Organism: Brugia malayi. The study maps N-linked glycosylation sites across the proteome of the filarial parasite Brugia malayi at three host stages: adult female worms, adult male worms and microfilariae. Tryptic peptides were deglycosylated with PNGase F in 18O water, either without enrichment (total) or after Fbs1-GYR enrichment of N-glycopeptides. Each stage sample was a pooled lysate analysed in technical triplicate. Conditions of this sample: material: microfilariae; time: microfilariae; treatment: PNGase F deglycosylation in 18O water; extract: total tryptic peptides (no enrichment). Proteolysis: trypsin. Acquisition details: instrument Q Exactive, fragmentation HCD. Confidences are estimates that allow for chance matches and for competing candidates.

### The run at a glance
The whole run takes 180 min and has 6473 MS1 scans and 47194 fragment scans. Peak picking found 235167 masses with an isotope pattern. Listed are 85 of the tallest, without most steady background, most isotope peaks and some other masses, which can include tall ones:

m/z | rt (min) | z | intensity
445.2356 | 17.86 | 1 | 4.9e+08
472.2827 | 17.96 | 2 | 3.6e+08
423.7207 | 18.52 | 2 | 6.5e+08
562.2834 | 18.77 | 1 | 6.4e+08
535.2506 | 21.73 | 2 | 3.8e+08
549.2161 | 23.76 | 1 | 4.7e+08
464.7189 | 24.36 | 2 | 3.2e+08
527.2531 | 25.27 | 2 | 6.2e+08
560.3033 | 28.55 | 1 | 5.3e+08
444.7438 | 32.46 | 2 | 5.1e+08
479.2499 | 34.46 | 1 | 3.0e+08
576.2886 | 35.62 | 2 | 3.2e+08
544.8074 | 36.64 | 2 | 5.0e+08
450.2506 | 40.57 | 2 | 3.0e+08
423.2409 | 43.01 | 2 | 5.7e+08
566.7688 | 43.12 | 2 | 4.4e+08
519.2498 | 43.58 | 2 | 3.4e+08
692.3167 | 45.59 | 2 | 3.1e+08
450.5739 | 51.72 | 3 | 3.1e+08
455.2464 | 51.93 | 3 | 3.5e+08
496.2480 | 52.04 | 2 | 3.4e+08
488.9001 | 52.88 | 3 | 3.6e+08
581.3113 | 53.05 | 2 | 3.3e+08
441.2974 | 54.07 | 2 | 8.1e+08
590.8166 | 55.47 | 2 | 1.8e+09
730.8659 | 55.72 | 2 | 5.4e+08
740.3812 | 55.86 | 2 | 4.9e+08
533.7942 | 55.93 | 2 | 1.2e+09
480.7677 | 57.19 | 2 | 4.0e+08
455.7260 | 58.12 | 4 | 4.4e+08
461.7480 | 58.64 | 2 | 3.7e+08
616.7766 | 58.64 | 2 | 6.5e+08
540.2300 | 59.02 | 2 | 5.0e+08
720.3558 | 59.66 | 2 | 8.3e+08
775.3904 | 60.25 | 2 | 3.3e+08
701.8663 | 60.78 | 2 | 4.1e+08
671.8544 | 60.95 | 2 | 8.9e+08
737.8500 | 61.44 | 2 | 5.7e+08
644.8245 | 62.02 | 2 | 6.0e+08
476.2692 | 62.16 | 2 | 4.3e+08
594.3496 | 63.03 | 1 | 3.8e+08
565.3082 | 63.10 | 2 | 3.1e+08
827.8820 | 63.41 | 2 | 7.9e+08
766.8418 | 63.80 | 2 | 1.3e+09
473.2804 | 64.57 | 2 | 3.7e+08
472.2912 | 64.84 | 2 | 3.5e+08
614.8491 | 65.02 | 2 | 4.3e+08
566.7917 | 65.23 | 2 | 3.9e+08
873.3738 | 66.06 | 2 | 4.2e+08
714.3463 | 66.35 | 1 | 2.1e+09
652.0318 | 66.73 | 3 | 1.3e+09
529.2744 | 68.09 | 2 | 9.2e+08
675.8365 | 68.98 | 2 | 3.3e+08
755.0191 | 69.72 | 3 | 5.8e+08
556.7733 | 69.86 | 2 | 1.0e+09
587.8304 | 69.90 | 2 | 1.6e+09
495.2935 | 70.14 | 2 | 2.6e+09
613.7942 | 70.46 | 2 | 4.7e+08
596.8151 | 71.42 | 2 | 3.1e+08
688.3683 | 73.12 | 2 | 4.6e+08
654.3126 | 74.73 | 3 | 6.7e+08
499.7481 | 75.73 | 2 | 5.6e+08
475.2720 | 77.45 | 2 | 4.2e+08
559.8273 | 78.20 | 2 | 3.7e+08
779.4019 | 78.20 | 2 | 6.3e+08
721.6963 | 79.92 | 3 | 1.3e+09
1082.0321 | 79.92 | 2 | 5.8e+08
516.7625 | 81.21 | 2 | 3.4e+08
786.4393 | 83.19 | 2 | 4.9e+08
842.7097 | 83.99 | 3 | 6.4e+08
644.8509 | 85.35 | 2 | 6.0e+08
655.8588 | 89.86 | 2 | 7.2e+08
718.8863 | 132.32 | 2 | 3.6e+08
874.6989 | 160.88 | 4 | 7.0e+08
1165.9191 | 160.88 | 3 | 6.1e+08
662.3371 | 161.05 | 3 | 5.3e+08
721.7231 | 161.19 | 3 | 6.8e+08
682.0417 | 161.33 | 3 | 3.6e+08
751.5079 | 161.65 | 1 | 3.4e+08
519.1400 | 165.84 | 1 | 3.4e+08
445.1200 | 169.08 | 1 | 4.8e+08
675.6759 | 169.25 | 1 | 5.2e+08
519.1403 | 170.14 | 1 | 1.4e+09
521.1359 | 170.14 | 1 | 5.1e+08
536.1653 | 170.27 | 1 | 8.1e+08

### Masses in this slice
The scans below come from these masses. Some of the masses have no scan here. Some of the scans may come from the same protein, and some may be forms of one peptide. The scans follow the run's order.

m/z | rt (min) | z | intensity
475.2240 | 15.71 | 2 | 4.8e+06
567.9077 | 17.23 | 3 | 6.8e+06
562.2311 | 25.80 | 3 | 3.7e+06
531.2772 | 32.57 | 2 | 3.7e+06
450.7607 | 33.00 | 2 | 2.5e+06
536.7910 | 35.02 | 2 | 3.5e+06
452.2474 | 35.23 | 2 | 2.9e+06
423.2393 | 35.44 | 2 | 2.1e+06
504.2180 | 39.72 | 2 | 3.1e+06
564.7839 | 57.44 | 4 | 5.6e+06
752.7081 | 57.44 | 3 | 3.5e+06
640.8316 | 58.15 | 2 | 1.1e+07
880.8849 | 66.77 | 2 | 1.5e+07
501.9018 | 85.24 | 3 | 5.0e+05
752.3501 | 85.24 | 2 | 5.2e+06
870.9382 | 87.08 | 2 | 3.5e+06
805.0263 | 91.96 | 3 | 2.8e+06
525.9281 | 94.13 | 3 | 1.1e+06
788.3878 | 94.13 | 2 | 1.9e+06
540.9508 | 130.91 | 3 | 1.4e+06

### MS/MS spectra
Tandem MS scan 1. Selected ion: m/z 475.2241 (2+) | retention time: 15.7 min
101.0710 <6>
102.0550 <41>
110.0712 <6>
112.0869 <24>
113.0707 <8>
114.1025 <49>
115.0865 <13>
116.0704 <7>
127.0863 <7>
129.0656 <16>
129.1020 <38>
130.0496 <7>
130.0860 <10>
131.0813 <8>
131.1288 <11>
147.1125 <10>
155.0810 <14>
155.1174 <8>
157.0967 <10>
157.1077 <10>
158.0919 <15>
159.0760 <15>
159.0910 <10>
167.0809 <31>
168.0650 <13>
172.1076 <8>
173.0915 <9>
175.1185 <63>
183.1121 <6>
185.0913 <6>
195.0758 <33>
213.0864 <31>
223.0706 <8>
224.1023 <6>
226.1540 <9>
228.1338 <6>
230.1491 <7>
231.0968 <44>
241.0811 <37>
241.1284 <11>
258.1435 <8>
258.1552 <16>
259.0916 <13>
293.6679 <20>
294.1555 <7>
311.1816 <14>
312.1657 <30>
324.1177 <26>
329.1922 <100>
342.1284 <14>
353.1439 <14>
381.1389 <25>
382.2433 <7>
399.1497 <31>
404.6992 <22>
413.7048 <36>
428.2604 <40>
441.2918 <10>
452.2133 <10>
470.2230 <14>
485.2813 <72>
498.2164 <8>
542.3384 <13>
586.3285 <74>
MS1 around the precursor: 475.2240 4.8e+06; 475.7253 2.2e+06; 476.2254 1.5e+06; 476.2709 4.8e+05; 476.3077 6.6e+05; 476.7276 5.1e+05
Best candidate: unknown

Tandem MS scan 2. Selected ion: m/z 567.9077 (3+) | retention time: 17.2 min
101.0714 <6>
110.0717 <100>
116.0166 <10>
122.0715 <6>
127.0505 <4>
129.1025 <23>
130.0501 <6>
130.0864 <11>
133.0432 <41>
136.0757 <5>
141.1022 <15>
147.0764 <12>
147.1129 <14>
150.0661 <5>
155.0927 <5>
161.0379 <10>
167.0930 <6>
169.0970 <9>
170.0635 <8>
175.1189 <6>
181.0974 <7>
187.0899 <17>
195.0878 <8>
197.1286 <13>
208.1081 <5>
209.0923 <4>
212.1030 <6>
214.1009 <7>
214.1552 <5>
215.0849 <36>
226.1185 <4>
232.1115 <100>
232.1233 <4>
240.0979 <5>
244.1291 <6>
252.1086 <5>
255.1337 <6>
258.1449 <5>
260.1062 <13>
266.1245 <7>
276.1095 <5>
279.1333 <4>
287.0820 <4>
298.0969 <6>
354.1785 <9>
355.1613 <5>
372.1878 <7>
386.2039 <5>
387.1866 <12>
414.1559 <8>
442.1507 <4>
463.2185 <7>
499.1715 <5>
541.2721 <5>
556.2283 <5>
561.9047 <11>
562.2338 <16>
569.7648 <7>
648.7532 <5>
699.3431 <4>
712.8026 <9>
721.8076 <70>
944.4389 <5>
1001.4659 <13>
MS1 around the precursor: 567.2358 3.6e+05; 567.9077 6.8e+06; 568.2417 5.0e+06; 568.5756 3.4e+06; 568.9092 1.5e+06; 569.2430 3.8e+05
Best candidate: C[Carbamidomethyl]VGSC[Carbamidomethyl]HGGSTGTHQEK (prob. 90%)
Source protein: Uncharacterized protein (Bm1_46770, A8Q956)
Identified fragments: 101.0714 Imm-Q, 110.0717 Imm-H, 129.1025 y(1)-H2O, 130.0864 y(1)-NH3, 133.0432 a(1), 147.1129 y(1), 167.0930 int HG-CO, 195.0878 int HG, 226.1185 int VGS-H2O, 232.1115 a(2), 244.1291 int VGS, 252.1086 int HGG, 258.1449 y(2)-H2O, 260.1062 b(2), 266.1245 int HQ, 298.0969 int C[Carbamidomethyl]H, 386.2039 y(3)-H2O, 387.1866 y(3)-NH3, 442.1507 int GSC[Carbamidomethyl]H, 541.2721 y(4), 561.9047 prec-H2O 3+, 562.2338 prec-NH3 3+, 569.7648 y(11) 2+, 699.3431 y(6), 712.8026 y(14)-H2O 2+, 721.8076 y(14) 2+, 944.4389 y(9), 1001.4659 y(10)

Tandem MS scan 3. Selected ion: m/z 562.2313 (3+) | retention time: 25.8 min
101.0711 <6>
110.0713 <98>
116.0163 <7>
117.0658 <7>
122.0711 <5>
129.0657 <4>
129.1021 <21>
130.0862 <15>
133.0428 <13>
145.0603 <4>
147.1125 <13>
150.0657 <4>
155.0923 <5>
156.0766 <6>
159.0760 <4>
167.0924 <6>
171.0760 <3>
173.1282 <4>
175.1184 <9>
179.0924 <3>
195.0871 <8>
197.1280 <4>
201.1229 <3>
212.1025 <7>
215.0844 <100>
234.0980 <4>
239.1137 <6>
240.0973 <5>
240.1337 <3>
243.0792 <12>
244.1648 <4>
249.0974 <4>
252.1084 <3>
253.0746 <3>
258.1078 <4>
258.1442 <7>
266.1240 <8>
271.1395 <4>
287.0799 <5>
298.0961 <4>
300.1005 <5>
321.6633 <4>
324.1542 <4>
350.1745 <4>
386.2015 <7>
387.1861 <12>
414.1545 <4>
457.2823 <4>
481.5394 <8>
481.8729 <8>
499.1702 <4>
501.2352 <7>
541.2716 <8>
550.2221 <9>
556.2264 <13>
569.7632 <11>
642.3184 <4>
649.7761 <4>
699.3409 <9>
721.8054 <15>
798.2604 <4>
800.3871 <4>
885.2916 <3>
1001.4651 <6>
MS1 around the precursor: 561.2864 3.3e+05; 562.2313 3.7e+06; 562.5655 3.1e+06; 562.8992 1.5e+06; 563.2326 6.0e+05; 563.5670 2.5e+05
Against scan 2, this peptide measures about 17.03 Da lighter. Shared peaks include scan 2's y(1), y(4), y(6), y(10), y(11) 2+ and y(14) 2+. Shifted by that mass: that scan's b(2) to 243.0792.
Best candidate: C[Pyro-carbamidomethyl]VGSC[Carbamidomethyl]HGGSTGTHQEK (prob. 75%); alternatively anything else (prob. 25%)
Source protein: Uncharacterized protein (Bm1_46770, A8Q956), if the peptide is right
Identified fragments: 101.0711 Imm-Q, 110.0713 Imm-H, 116.0163 a(1), 117.0658 int GS-CO, 129.1021 y(1)-H2O, 130.0862 y(1)-NH3, 133.0428 Imm-C(cam), 145.0603 int GS, 147.1125 y(1), 159.0760 int TG, 167.0924 int HG-CO, 195.0871 int HG, 215.0844 a(2), 239.1137 int TH, 240.0973 int QE-H2O, 243.0792 b(2), 252.1084 int HGG, 258.1078 int QE, 258.1442 y(2)-H2O, 266.1240 int HQ, 271.1395 y(4) 2+, 298.0961 int C[Carbamidomethyl]H, 300.1005 b(3), 321.6633 y(5) 2+, 350.1745 y(6) 2+, 386.2015 y(3)-H2O, 387.1861 y(3)-NH3, 481.5394 y(14) 3+, 481.8729 y(14) 3+ isotope, 501.2352 y(10) 2+, 541.2716 y(4), 556.2264 prec-H2O 3+, 569.7632 y(11) 2+, 642.3184 y(5), 649.7761 y(12) 2+, 699.3409 y(6), 721.8054 y(14) 2+, 798.2604 b(8), 800.3871 y(7), 885.2916 b(9), 1001.4651 y(10)

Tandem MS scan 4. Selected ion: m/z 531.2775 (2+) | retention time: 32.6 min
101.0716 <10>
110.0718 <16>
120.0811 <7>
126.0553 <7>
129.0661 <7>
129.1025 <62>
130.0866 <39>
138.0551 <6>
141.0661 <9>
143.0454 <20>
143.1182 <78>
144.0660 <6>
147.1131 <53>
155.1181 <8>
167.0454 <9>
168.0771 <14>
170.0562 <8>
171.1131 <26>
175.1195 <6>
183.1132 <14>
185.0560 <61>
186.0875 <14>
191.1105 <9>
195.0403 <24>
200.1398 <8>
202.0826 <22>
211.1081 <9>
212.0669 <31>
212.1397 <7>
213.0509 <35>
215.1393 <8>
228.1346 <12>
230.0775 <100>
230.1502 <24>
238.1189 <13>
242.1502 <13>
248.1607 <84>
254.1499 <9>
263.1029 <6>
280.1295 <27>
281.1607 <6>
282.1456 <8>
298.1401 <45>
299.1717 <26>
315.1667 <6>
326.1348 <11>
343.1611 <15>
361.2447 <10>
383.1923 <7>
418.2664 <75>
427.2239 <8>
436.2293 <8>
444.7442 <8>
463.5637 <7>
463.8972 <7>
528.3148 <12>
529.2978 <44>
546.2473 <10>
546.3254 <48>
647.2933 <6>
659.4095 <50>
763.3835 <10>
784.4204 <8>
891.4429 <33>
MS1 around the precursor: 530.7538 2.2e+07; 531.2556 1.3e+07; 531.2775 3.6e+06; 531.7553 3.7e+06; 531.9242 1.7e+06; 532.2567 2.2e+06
Best candidate: AVGADGTEITK (prob. 99%)
Source protein: Bm2376 (Bm2376, A0A0H5S420)
Identified fragments: 129.1025 y(1)-H2O, 130.0866 y(1)-NH3, 143.1182 a(2), 147.1131 y(1), 171.1131 b(2), 200.1398 a(3), 228.1346 b(3), 230.1502 y(2)-H2O, 248.1607 y(2), 281.1607 b(4)-H2O, 299.1717 b(4), 343.1611 int VGAD, 361.2447 y(3), 763.3835 y(7), 891.4429 y(9)

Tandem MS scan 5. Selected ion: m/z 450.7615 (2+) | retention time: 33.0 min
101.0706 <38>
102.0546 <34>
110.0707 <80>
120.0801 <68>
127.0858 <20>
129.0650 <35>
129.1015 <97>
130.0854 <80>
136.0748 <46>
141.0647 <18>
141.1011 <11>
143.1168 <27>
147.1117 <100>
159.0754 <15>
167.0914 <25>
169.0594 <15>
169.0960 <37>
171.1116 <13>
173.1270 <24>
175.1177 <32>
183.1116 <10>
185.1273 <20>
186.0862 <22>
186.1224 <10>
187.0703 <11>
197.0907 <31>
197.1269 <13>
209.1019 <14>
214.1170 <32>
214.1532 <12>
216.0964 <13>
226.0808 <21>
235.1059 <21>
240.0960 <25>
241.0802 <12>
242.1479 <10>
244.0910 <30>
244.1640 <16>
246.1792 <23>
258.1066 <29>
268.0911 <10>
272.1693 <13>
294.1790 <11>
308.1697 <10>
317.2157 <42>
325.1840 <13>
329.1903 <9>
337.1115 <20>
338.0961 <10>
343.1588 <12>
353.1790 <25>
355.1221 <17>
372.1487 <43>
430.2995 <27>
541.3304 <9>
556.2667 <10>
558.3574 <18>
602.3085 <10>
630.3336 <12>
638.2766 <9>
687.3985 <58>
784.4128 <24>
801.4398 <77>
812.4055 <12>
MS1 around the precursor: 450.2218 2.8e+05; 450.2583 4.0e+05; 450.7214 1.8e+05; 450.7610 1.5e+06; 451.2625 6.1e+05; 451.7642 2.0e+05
Best candidate: VNEQIAVK (prob. 99%)
Source protein: Bm2376 (Bm2376, A0A0H5S420)
Identified fragments: 101.0706 Imm-Q, 102.0546 Imm-E, 129.1015 y(1)-H2O, 130.0854 y(1)-NH3, 147.1117 y(1), 186.1224 a(2), 197.0907 b(2)-NH3, 214.1170 b(2), 246.1792 y(2), 317.2157 y(3), 343.1588 b(3), 372.1487 int NEQ, 430.2995 y(4), 541.3304 y(5)-NH3, 558.3574 y(5), 687.3985 y(6), 784.4128 y(7)-NH3, 801.4398 y(7)

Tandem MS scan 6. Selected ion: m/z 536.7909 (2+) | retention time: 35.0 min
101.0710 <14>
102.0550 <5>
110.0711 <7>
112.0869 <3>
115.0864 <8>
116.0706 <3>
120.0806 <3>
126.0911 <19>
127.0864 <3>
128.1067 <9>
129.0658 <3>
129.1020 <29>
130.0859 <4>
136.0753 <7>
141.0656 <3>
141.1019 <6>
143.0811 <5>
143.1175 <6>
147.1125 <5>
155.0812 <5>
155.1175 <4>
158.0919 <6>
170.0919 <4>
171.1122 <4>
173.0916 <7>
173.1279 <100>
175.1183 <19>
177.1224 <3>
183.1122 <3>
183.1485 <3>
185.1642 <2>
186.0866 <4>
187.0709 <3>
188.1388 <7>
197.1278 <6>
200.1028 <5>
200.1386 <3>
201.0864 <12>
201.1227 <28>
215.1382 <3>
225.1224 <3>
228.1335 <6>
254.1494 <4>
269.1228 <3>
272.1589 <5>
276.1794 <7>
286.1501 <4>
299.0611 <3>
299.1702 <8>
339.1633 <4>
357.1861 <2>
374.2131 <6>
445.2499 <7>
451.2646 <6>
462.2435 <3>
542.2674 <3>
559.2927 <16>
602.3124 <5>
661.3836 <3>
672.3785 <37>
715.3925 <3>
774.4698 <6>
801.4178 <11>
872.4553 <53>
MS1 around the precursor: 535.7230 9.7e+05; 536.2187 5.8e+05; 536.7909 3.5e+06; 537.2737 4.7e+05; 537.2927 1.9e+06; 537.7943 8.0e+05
Best candidate: TVAELNAAQR (prob. 99%)
Source protein: BMA-MBF-1 (bma-mbf-1, A0A0H5SBF1)
Identified fragments: 101.0710 Imm-Q, 102.0550 Imm-E, 112.0869 Imm-R-NH3, 115.0864 int AA-CO, 143.0811 int AA, 143.1175 int VA-CO, 158.0919 y(1)-NH3, 171.1122 int VA, 173.0916 int AE-CO, 173.1279 a(2), 175.1183 y(1), 183.1122 b(2)-H2O, 186.0866 int NA, 200.1028 int AQ, 200.1386 int LN-CO, 201.0864 int AE, 201.1227 b(2), 228.1335 int LN, 254.1494 b(3)-H2O, 272.1589 b(3), 286.1501 y(2)-NH3, 299.1702 int LNA, 357.1861 y(3)-NH3, 374.2131 y(3), 445.2499 y(4), 542.2674 y(5)-NH3, 559.2927 y(5), 672.3785 y(6), 801.4178 y(7), 872.4553 y(8)

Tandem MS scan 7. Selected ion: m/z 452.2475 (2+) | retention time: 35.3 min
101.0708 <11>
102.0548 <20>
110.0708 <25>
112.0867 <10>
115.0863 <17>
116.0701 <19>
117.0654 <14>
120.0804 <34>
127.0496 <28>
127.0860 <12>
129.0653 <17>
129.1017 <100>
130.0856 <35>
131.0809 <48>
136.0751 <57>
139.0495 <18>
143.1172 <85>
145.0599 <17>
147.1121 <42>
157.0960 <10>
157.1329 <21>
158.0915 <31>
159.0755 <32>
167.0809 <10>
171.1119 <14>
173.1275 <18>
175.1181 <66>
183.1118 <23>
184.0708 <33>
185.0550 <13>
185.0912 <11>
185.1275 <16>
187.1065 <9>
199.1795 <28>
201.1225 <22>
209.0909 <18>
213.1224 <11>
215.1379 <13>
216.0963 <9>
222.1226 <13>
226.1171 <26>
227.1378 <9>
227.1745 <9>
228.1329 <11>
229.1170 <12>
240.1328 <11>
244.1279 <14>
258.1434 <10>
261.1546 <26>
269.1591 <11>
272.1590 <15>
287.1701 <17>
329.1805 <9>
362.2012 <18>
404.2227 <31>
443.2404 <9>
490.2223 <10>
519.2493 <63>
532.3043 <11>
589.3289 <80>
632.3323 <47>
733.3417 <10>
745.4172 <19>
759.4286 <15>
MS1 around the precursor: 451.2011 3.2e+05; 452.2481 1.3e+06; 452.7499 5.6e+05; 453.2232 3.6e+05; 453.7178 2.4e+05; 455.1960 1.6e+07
Best candidate: SALLDQTR (prob. 80%); alternatively anything else (prob. 20%)
Source protein: PNPLA domain-containing protein (Bma-ipla-6, A0A4E9ESR4), if the peptide is right
Identified fragments: 101.0708 Imm-Q, 112.0867 Imm-R-NH3, 131.0809 a(2), 158.0915 y(1)-NH3, 159.0755 b(2), 175.1181 y(1), 272.1590 b(3), 404.2227 y(3), 443.2404 prec-H2O 2+, 519.2493 y(4), 632.3323 y(5), 745.4172 y(6)

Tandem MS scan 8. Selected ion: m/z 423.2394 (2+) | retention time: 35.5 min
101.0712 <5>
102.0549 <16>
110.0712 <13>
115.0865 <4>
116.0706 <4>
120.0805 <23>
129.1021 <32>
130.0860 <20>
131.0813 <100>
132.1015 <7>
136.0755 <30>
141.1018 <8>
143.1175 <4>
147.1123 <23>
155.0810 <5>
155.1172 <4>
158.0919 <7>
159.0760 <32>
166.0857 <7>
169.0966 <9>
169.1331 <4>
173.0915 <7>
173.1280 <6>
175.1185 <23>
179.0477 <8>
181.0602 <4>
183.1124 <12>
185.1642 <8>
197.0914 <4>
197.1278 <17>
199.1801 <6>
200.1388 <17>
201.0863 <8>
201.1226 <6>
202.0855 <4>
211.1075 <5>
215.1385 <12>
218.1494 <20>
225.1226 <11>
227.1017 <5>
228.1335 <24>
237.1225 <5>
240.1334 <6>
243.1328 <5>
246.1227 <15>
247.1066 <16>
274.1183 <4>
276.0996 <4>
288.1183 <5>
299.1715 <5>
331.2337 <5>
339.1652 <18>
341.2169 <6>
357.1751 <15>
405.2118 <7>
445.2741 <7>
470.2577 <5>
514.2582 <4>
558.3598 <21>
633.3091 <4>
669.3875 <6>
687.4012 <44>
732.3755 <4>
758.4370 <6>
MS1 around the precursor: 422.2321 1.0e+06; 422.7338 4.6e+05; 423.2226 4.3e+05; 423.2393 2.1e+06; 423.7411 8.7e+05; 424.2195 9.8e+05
Best candidate: SAELNIAK (prob. 99%)
Source protein: Bm2376 (Bm2376, A0A0H5S420)
Identified fragments: 102.0549 Imm-E, 129.1021 y(1)-H2O, 130.0860 y(1)-NH3, 131.0813 a(2), 147.1123 y(1), 159.0760 b(2), 200.1388 y(2)-H2O, 201.1226 y(2)-NH3, 218.1494 y(2), 288.1183 b(3), 299.1715 int NIA, 331.2337 y(3), 339.1652 int ELN-H2O, 341.2169 int LNI, 357.1751 int ELN, 445.2741 y(4), 470.2577 int ELNI, 558.3598 y(5), 669.3875 y(6)-H2O, 687.4012 y(6), 758.4370 y(7)

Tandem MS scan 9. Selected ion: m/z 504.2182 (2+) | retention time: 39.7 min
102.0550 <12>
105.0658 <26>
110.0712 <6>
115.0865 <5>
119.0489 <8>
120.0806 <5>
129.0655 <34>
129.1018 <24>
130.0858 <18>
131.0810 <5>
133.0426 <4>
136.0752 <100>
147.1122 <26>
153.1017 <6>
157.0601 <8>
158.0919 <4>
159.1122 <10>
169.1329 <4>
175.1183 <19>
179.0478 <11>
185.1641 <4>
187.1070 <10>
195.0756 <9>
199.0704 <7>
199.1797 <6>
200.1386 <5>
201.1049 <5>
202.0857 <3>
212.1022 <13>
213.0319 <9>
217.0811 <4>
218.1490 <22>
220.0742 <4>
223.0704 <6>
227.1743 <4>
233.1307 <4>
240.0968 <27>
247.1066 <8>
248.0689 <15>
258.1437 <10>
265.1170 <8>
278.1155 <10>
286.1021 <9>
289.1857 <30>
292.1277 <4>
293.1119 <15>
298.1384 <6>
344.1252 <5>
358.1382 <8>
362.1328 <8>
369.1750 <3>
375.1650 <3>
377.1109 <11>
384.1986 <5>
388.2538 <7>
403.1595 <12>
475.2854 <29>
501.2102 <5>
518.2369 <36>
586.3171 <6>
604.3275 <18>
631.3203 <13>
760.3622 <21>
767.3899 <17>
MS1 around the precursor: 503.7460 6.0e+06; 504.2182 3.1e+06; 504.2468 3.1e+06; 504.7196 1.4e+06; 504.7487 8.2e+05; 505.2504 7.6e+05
Best candidate: SC[Carbamidomethyl]ELPMDR (prob. 95%)
Source protein: BMA-RNP-5 (bma-rnp-5, A0A0K0JG35)
Identified fragments: 102.0550 Imm-E, 133.0426 Imm-C(cam), 158.0919 y(1)-NH3, 175.1183 y(1), 220.0742 a(2), 248.0689 b(2), 377.1109 b(3), 501.2102 y(4)-NH3, 518.2369 y(4), 631.3203 y(5), 760.3622 y(6)

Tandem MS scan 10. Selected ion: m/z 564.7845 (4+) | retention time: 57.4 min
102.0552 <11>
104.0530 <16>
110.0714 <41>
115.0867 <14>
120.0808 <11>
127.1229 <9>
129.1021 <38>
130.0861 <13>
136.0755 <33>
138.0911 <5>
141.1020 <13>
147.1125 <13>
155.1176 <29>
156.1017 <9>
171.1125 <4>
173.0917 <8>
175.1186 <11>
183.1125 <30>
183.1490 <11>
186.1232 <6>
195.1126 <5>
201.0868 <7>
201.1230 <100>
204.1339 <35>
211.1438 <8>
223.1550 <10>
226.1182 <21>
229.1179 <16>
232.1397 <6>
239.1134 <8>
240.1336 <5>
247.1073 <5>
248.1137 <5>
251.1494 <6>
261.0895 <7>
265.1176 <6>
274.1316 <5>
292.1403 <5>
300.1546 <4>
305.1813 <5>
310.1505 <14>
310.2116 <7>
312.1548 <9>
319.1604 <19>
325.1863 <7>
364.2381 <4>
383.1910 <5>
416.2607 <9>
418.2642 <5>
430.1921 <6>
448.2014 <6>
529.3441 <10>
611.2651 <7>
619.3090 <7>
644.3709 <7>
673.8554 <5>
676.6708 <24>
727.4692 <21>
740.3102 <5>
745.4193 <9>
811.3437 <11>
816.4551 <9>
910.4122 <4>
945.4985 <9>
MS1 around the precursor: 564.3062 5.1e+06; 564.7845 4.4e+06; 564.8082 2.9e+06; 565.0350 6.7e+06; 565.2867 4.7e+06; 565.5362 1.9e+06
Best candidate: DLATHINEKPQVVAEYEN[Deamidated]GK (prob. 99%)
Source protein: BMA-MBF-1 (bma-mbf-1, A0A0H5SBF1)
Identified fragments: 102.0552 Imm-E, 110.0714 Imm-H, 129.1021 y(1)-H2O, 130.0861 y(1)-NH3, 136.0755 Imm-Y, 147.1125 y(1), 171.1125 int VA, 173.0917 int AT, 186.1232 y(2)-H2O, 201.0868 int AE, 201.1230 a(2), 204.1339 y(2), 223.1550 int HI-CO, 226.1182 int PQ, 229.1179 b(2), 239.1134 int TH, 251.1494 int HI, 292.1403 int ATH-H2O, 300.1546 b(3), 310.1505 int ATH, 319.1604 y(3), 325.1863 int PQV, 430.1921 y(4)-H2O, 448.2014 y(4), 611.2651 y(5), 619.3090 y(16) 3+, 673.8554 b(12) 2+, 676.6708 y(18) 3+, 740.3102 y(6), 811.3437 y(7), 910.4122 y(8)

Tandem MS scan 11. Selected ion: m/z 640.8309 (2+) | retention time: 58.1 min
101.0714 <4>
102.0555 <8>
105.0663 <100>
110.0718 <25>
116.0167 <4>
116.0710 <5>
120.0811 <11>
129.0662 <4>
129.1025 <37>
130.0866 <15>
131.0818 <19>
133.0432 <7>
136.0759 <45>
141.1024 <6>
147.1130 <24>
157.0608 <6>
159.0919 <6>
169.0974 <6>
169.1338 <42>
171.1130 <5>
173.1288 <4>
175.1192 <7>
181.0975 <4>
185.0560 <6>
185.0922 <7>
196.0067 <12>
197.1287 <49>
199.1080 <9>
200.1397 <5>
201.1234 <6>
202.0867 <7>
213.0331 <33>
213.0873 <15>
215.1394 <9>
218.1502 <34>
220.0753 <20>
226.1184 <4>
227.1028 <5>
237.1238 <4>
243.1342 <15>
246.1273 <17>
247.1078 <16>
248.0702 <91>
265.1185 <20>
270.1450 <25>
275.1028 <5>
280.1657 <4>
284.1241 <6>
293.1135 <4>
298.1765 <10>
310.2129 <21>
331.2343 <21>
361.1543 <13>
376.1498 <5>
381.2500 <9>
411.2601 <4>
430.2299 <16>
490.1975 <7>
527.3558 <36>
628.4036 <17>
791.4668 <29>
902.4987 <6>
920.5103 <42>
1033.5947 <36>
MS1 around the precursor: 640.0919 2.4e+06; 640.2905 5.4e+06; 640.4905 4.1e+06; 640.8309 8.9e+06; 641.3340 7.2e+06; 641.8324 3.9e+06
Best candidate: SC[Carbamidomethyl]IEYTPVLAK (prob. 99%)
Source protein: Bm2376 (Bm2376, A0A0H5S420)
Identified fragments: 102.0555 Imm-E, 129.1025 y(1)-H2O, 130.0866 y(1)-NH3, 133.0432 Imm-C(cam), 136.0759 Imm-Y, 147.1130 y(1), 169.1338 int PV-CO, 171.1130 int TP-CO, 181.0975 int TP-H2O, 197.1287 int PV, 199.1080 int TP, 200.1397 y(2)-H2O, 201.1234 y(2)-NH3, 215.1394 int IE-CO, 218.1502 y(2), 220.0753 a(2), 237.1238 int YT-CO, 243.1342 int IE, 247.1078 int YT-H2O, 248.0702 b(2), 265.1185 int YT, 275.1028 int EY-H2O, 280.1657 int TPV-H2O, 293.1135 int EY, 298.1765 int TPV, 310.2129 int PVL, 331.2343 y(3), 361.1543 b(3), 381.2500 int PVLA, 411.2601 int TPVL, 490.1975 b(4), 527.3558 y(5), 628.4036 y(6), 791.4668 y(7), 902.4987 y(8)-H2O, 920.5103 y(8), 1033.5947 y(9)

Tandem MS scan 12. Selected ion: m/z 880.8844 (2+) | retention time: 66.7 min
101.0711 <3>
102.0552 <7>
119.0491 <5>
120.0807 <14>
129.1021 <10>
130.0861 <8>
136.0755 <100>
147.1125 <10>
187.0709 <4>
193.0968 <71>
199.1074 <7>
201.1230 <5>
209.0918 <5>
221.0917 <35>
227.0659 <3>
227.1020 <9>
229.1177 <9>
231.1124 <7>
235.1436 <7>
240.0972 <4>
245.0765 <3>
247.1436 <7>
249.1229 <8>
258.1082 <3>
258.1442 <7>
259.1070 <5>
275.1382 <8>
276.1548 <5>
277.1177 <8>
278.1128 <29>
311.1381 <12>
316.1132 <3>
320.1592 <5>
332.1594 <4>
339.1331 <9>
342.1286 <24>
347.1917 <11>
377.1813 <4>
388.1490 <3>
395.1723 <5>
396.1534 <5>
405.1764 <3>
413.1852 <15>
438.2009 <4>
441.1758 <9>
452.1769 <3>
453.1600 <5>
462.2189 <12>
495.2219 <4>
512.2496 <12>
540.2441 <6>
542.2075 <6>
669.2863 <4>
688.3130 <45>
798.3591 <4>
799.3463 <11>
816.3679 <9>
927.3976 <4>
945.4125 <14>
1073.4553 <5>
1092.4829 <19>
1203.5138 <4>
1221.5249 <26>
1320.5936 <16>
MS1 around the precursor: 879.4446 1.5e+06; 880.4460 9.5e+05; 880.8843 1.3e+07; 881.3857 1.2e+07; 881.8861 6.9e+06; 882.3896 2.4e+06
Best candidate: GYGYVEFEQPEDAEK (prob. 99%)
Source protein: BMA-RNP-5 (bma-rnp-5, A0A0K0JG35)
Identified fragments: 101.0711 Imm-Q, 102.0552 Imm-E, 120.0807 Imm-F, 129.1021 y(1)-H2O, 130.0861 y(1)-NH3, 136.0755 Imm-Y, 147.1125 y(1), 187.0709 int DA, 193.0968 a(2), 199.1074 int PE-CO, 201.1230 int VE-CO, 209.0918 int PE-H2O, 221.0917 b(2), 227.0659 int ED-H2O, 227.1020 int PE, 229.1177 int VE, 240.0972 int EQ-H2O, 245.0765 int ED, 249.1229 int EF-CO, 258.1082 int EQ, 258.1442 y(2)-H2O, 259.1070 int EF-H2O, 276.1548 y(2), 277.1177 int EF, 278.1128 b(3), 316.1132 int EDA, 320.1592 int GYV, 342.1286 int PED, 347.1917 y(3), 405.1764 int FEQ, 441.1758 b(4), 462.2189 y(4), 512.2496 a(5), 540.2441 b(5), 542.2075 int PEDAE, 669.2863 b(6), 688.3130 y(6), 799.3463 y(7)-NH3, 1073.4553 b(9), 1092.4829 y(9), 1203.5138 y(10)-H2O, 1221.5249 y(10), 1320.5936 y(11)

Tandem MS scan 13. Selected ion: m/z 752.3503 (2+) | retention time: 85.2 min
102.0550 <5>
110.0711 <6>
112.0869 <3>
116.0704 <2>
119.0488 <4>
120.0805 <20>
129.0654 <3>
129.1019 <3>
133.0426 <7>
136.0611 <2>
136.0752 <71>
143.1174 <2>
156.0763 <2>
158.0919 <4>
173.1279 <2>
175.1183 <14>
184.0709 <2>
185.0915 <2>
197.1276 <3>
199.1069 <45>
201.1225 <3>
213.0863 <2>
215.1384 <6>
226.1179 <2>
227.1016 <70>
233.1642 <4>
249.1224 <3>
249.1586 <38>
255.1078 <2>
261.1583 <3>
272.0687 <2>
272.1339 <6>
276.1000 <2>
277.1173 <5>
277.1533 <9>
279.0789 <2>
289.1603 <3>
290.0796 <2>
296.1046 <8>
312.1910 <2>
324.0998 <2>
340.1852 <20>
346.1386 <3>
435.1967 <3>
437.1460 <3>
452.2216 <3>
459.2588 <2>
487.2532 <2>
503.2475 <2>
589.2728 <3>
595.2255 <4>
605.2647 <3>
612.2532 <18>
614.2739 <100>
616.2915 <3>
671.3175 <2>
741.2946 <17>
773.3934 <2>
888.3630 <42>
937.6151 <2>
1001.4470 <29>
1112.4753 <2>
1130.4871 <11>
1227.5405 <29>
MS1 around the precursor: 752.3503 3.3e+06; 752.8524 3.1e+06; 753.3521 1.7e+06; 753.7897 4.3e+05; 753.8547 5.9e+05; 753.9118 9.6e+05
Best candidate: YLPEIFEC[Carbamidomethyl]YNR (prob. 99%)
Source protein: Bm2376 (Bm2376, A0A0H5S420)
Identified fragments: 102.0550 Imm-E, 112.0869 Imm-R-NH3, 120.0805 Imm-F, 133.0426 Imm-C(cam), 136.0752 Imm-Y, 158.0919 y(1)-NH3, 175.1183 y(1), 199.1069 int PE-CO, 227.1016 int PE, 233.1642 int IF-CO, 249.1224 int FE-CO, 249.1586 a(2), 261.1583 int IF, 272.0687 int EC[Carbamidomethyl]-H2O, 272.1339 y(2)-NH3, 277.1173 int FE, 277.1533 b(2), 289.1603 y(2), 290.0796 int EC[Carbamidomethyl], 296.1046 int C[Carbamidomethyl]Y-CO, 324.0998 int C[Carbamidomethyl]Y, 340.1852 int LPE, 435.1967 y(3)-NH3, 437.1460 int FEC[Carbamidomethyl], 452.2216 y(3), 487.2532 int PEIF, 503.2475 b(4), 595.2255 y(4)-NH3, 605.2647 y(9)-H2O 2+, 612.2532 y(4), 614.2739 y(9) 2+, 616.2915 int PEIFE, 741.2946 y(5), 888.3630 y(6), 1001.4470 y(7), 1112.4753 y(8)-H2O, 1130.4871 y(8), 1227.5405 y(9)

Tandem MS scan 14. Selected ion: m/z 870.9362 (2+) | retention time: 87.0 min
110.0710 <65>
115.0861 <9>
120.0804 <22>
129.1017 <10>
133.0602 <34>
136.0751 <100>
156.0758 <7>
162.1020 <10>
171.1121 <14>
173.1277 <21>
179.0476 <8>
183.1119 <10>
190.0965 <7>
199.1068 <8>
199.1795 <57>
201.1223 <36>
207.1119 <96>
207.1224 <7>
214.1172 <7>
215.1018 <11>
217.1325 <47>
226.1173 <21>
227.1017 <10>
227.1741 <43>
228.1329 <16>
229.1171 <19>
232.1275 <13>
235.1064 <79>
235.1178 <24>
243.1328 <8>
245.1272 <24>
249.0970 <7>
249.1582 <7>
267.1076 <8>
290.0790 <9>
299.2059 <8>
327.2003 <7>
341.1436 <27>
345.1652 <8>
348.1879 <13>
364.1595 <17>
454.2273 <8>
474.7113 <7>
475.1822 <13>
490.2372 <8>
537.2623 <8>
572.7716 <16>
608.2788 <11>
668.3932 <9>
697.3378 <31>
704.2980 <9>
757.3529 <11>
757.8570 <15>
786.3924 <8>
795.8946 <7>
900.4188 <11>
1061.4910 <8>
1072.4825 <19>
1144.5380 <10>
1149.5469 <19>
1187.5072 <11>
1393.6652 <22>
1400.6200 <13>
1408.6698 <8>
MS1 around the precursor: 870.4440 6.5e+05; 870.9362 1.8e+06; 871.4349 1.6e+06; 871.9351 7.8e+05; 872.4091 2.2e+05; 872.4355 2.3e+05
Best candidate: AYLPFPEHPQDLTVN (prob. 99%)
Source protein: Bm2376 (Bm2376, A0A0H5S420)
Identified fragments: 110.0710 Imm-H, 120.0804 Imm-F, 133.0602 y(1), 136.0751 Imm-Y, 173.1277 int TV-CO, 183.1119 int TV-H2O, 199.1068 int PE-CO, 201.1223 int TV, 207.1119 a(2), 207.1224 int HP-CO, 214.1172 y(2)-H2O, 215.1018 y(2)-NH3, 217.1325 int PF-CO, 226.1173 int PQ, 227.1017 int PE, 229.1171 int DL, 232.1275 y(2), 235.1064 b(2), 235.1178 int HP, 245.1272 int PF, 249.0970 int EH-H2O, 267.1076 int EH, 341.1436 int PQD, 348.1879 b(3), 364.1595 int PEH, 454.2273 int PQDL, 608.2788 int PFPEH, 697.3378 y(12) 2+, 704.2980 int PEHPQD, 786.3924 y(7), 795.8946 b(14)-H2O 2+, 1149.5469 y(10), 1393.6652 y(12), 1408.6698 b(12)

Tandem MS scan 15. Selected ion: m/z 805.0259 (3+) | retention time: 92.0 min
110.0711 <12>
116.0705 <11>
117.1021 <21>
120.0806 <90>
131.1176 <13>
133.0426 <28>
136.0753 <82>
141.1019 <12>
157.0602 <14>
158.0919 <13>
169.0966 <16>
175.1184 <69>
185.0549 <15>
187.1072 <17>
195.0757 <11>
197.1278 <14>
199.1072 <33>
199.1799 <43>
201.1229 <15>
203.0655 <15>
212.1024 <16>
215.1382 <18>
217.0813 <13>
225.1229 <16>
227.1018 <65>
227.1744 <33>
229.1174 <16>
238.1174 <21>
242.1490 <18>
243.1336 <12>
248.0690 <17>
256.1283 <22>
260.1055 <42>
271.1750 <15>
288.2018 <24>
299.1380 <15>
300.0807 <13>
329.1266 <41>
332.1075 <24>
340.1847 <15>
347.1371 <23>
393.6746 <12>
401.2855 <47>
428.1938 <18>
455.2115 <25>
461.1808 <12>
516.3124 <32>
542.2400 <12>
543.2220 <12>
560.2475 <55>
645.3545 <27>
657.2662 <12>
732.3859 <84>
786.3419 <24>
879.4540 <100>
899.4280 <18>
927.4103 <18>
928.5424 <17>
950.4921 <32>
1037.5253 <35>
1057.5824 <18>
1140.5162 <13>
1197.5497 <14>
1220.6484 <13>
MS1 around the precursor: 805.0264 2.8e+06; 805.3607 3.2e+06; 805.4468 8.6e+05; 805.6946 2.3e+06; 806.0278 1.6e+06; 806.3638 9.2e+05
Best candidate: VC[Carbamidomethyl]SVNPEIDSDC[Carbamidomethyl]SAFSEDLLR (prob. 99%)
Source protein: Bm2376 (Bm2376, A0A0H5S420)
Identified fragments: 120.0806 Imm-F, 133.0426 Imm-C(cam), 158.0919 y(1)-NH3, 169.0966 int SV-H2O, 175.1184 y(1), 185.0549 int DS-H2O, 187.1072 int SV, 199.1072 int PE-CO, 199.1799 int LL-CO, 201.1229 int ID-CO, 203.0655 int DS, 212.1024 int NP, 215.1382 int EI-CO, 217.0813 int SE, 225.1229 int EI-H2O, 227.1018 int PE, 227.1744 int LL, 229.1174 int ID, 243.1336 int EI, 248.0690 int C[Carbamidomethyl]S, 260.1055 b(2), 271.1750 y(2)-NH3, 288.2018 y(2), 329.1266 b(3)-H2O, 332.1075 int SED, 340.1847 int PEI, 347.1371 b(3), 401.2855 y(3), 428.1938 b(4)-H2O, 455.2115 int PEID, 461.1808 int C[Carbamidomethyl]SVN, 516.3124 y(4), 542.2400 b(5)-H2O, 543.2220 b(5)-NH3, 560.2475 b(5), 645.3545 y(5), 657.2662 int PEIDSD, 732.3859 y(6), 786.3419 b(7), 879.4540 y(7), 899.4280 b(8), 927.4103 y(16) 2+, 950.4921 y(8), 1037.5253 y(9), 1197.5497 y(10)

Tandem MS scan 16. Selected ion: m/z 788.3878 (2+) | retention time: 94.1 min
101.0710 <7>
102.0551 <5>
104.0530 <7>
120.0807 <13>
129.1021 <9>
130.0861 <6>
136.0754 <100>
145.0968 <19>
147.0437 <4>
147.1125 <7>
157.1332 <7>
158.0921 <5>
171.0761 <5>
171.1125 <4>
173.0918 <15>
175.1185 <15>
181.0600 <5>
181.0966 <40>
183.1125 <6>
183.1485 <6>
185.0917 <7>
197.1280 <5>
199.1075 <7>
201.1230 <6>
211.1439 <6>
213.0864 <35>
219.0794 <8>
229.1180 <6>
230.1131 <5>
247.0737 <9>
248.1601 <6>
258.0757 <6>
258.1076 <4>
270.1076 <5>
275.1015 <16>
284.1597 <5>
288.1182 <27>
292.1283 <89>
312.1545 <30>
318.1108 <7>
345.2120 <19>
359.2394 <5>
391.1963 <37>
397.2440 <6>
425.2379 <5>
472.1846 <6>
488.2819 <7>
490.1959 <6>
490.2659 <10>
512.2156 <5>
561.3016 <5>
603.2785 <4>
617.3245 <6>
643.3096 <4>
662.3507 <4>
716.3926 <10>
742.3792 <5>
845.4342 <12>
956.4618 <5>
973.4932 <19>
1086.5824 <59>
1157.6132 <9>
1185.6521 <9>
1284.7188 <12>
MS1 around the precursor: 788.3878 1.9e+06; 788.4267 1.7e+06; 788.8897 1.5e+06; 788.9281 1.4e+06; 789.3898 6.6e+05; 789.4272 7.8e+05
Best candidate: TADMALQEVEEAIR (prob. 99%)
Source protein: BMA-RSP-7 (Bma-rsp-7, A0A4E9FA03)
Identified fragments: 101.0710 Imm-Q, 102.0551 Imm-E, 104.0530 Imm-M, 145.0968 a(2), 158.0921 y(1)-NH3, 173.0918 b(2), 175.1185 y(1), 270.1076 b(3)-H2O, 288.1182 b(3), 318.1108 int ADM, 359.2394 y(3), 472.1846 b(5)-H2O, 488.2819 y(4), 490.1959 b(5), 603.2785 b(6), 617.3245 y(5), 716.3926 y(6), 845.4342 y(7), 956.4618 y(8)-NH3, 973.4932 y(8), 1086.5824 y(9), 1157.6132 y(10)
Probably co-isolated: YQVVPDVISMVPTK, charge 2, m/z 788.43; its peaks: 147.1125 y(1), 248.1601 y(2), 292.1283 b(2), 345.2120 y(3), 391.1963 b(3), 490.2659 b(4), 662.3507 y(6), 1185.6521 y(11), 1284.7188 y(12)

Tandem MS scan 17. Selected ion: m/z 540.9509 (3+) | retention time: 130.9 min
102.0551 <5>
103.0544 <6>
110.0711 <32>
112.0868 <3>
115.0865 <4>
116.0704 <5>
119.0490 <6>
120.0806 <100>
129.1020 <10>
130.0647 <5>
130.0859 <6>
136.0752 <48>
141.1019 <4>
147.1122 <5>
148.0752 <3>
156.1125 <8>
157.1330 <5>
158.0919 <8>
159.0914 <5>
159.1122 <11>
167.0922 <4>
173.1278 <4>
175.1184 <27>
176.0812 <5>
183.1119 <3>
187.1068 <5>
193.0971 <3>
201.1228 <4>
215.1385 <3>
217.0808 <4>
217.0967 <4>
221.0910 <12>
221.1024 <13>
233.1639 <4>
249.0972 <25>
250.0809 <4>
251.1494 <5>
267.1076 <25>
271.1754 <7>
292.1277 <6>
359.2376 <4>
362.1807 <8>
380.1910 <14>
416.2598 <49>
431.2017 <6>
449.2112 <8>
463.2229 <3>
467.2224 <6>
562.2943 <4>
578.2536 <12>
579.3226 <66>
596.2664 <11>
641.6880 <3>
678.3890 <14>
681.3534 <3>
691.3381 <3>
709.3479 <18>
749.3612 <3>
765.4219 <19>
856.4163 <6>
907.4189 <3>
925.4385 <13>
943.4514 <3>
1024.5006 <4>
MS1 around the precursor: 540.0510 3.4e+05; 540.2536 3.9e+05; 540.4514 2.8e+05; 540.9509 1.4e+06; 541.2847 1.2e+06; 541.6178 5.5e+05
Best candidate: EHLSEIFSVYGALR (prob. 99%)
Source protein: BMA-RNP-5 (bma-rnp-5, A0A0K0JG35)
Identified fragments: 102.0551 a(1), 110.0711 Imm-H, 112.0868 Imm-R-NH3, 120.0806 Imm-F, 136.0752 Imm-Y, 158.0919 y(1)-NH3, 159.1122 int SV-CO, 173.1278 int LS-CO, 175.1184 y(1), 183.1119 int LS-H2O, 187.1068 int SV, 193.0971 int YG-CO, 201.1228 int LS, 217.0808 int SE, 221.0910 int YG, 249.0972 b(2)-H2O, 251.1494 int HL, 267.1076 b(2), 271.1754 y(2)-NH3, 292.1277 int YGA, 359.2376 y(3), 362.1807 b(3)-H2O, 380.1910 b(3), 416.2598 y(4), 449.2112 b(4)-H2O, 463.2229 b(8)-H2O 2+, 467.2224 b(4), 562.2943 y(5)-NH3, 578.2536 b(5)-H2O, 579.3226 y(5), 596.2664 b(5), 678.3890 y(6), 681.3534 a(6), 691.3381 b(6)-H2O, 709.3479 b(6), 765.4219 y(7), 856.4163 b(7), 925.4385 b(8)-H2O, 943.4514 b(8), 1024.5006 b(9)-H2O

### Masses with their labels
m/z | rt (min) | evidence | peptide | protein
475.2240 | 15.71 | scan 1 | unlabelled | -
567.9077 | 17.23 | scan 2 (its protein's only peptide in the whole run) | C[Carbamidomethyl]VGSC[Carbamidomethyl]HGGSTGTHQEK | Uncharacterized protein (A8Q956) (rests on one peptide)
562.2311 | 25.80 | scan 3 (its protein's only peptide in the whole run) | C[Pyro-carbamidomethyl]VGSC[Carbamidomethyl]HGGSTGTHQEK (uncertain) | Uncharacterized protein (A8Q956), if the peptide is right (rests on one peptide)
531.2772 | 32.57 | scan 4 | AVGADGTEITK | Bm2376 (A0A0H5S420)
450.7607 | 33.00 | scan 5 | VNEQIAVK | Bm2376 (A0A0H5S420)
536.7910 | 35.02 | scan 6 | TVAELNAAQR | bma-mbf-1
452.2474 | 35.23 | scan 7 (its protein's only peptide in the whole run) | SALLDQTR (uncertain) | Bma-ipla-6, if the peptide is right (rests on one peptide)
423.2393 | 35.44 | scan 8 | SAELNIAK | Bm2376 (A0A0H5S420)
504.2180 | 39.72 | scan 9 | SC[Carbamidomethyl]ELPMDR | bma-rnp-5
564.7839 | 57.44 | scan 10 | DLATHINEKPQVVAEYEN[Deamidated]GK | bma-mbf-1
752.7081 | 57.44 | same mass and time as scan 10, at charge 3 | DLATHINEKPQVVAEYEN[Deamidated]GK | bma-mbf-1
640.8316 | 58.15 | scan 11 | SC[Carbamidomethyl]IEYTPVLAK | Bm2376 (A0A0H5S420)
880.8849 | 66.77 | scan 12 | GYGYVEFEQPEDAEK | bma-rnp-5
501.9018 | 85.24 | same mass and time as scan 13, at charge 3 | YLPEIFEC[Carbamidomethyl]YNR | Bm2376 (A0A0H5S420)
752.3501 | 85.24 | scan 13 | YLPEIFEC[Carbamidomethyl]YNR | Bm2376 (A0A0H5S420)
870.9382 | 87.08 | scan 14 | AYLPFPEHPQDLTVN | Bm2376 (A0A0H5S420)
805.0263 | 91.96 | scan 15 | VC[Carbamidomethyl]SVNPEIDSDC[Carbamidomethyl]SAFSEDLLR | Bm2376 (A0A0H5S420)
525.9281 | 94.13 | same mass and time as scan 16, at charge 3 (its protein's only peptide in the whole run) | TADMALQEVEEAIR | Bma-rsp-7 (rests on one peptide)
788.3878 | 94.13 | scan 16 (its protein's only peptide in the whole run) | TADMALQEVEEAIR | Bma-rsp-7 (rests on one peptide)
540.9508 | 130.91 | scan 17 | EHLSEIFSVYGALR | bma-rnp-5

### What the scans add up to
- Scans 4, 5, 8, 11, 13, 14 and 15: 7 peptides of Bm2376 (Bm2376, A0A0H5S420). These scans cover residues 259-284, 771-781, 1007-1014, 1161-1179 and 1205-1225 of its 1477 residues.
- Scans 6 and 10: 2 peptides of BMA-MBF-1 (bma-mbf-1, A0A0H5SBF1). These scans cover residues 31-40 and 101-120 of its 158 residues.
- Scans 9, 12 and 17: 3 peptides of BMA-RNP-5 (bma-rnp-5, A0A0K0JG35). These scans cover residues 169-190 and 198-212 of its 296 residues.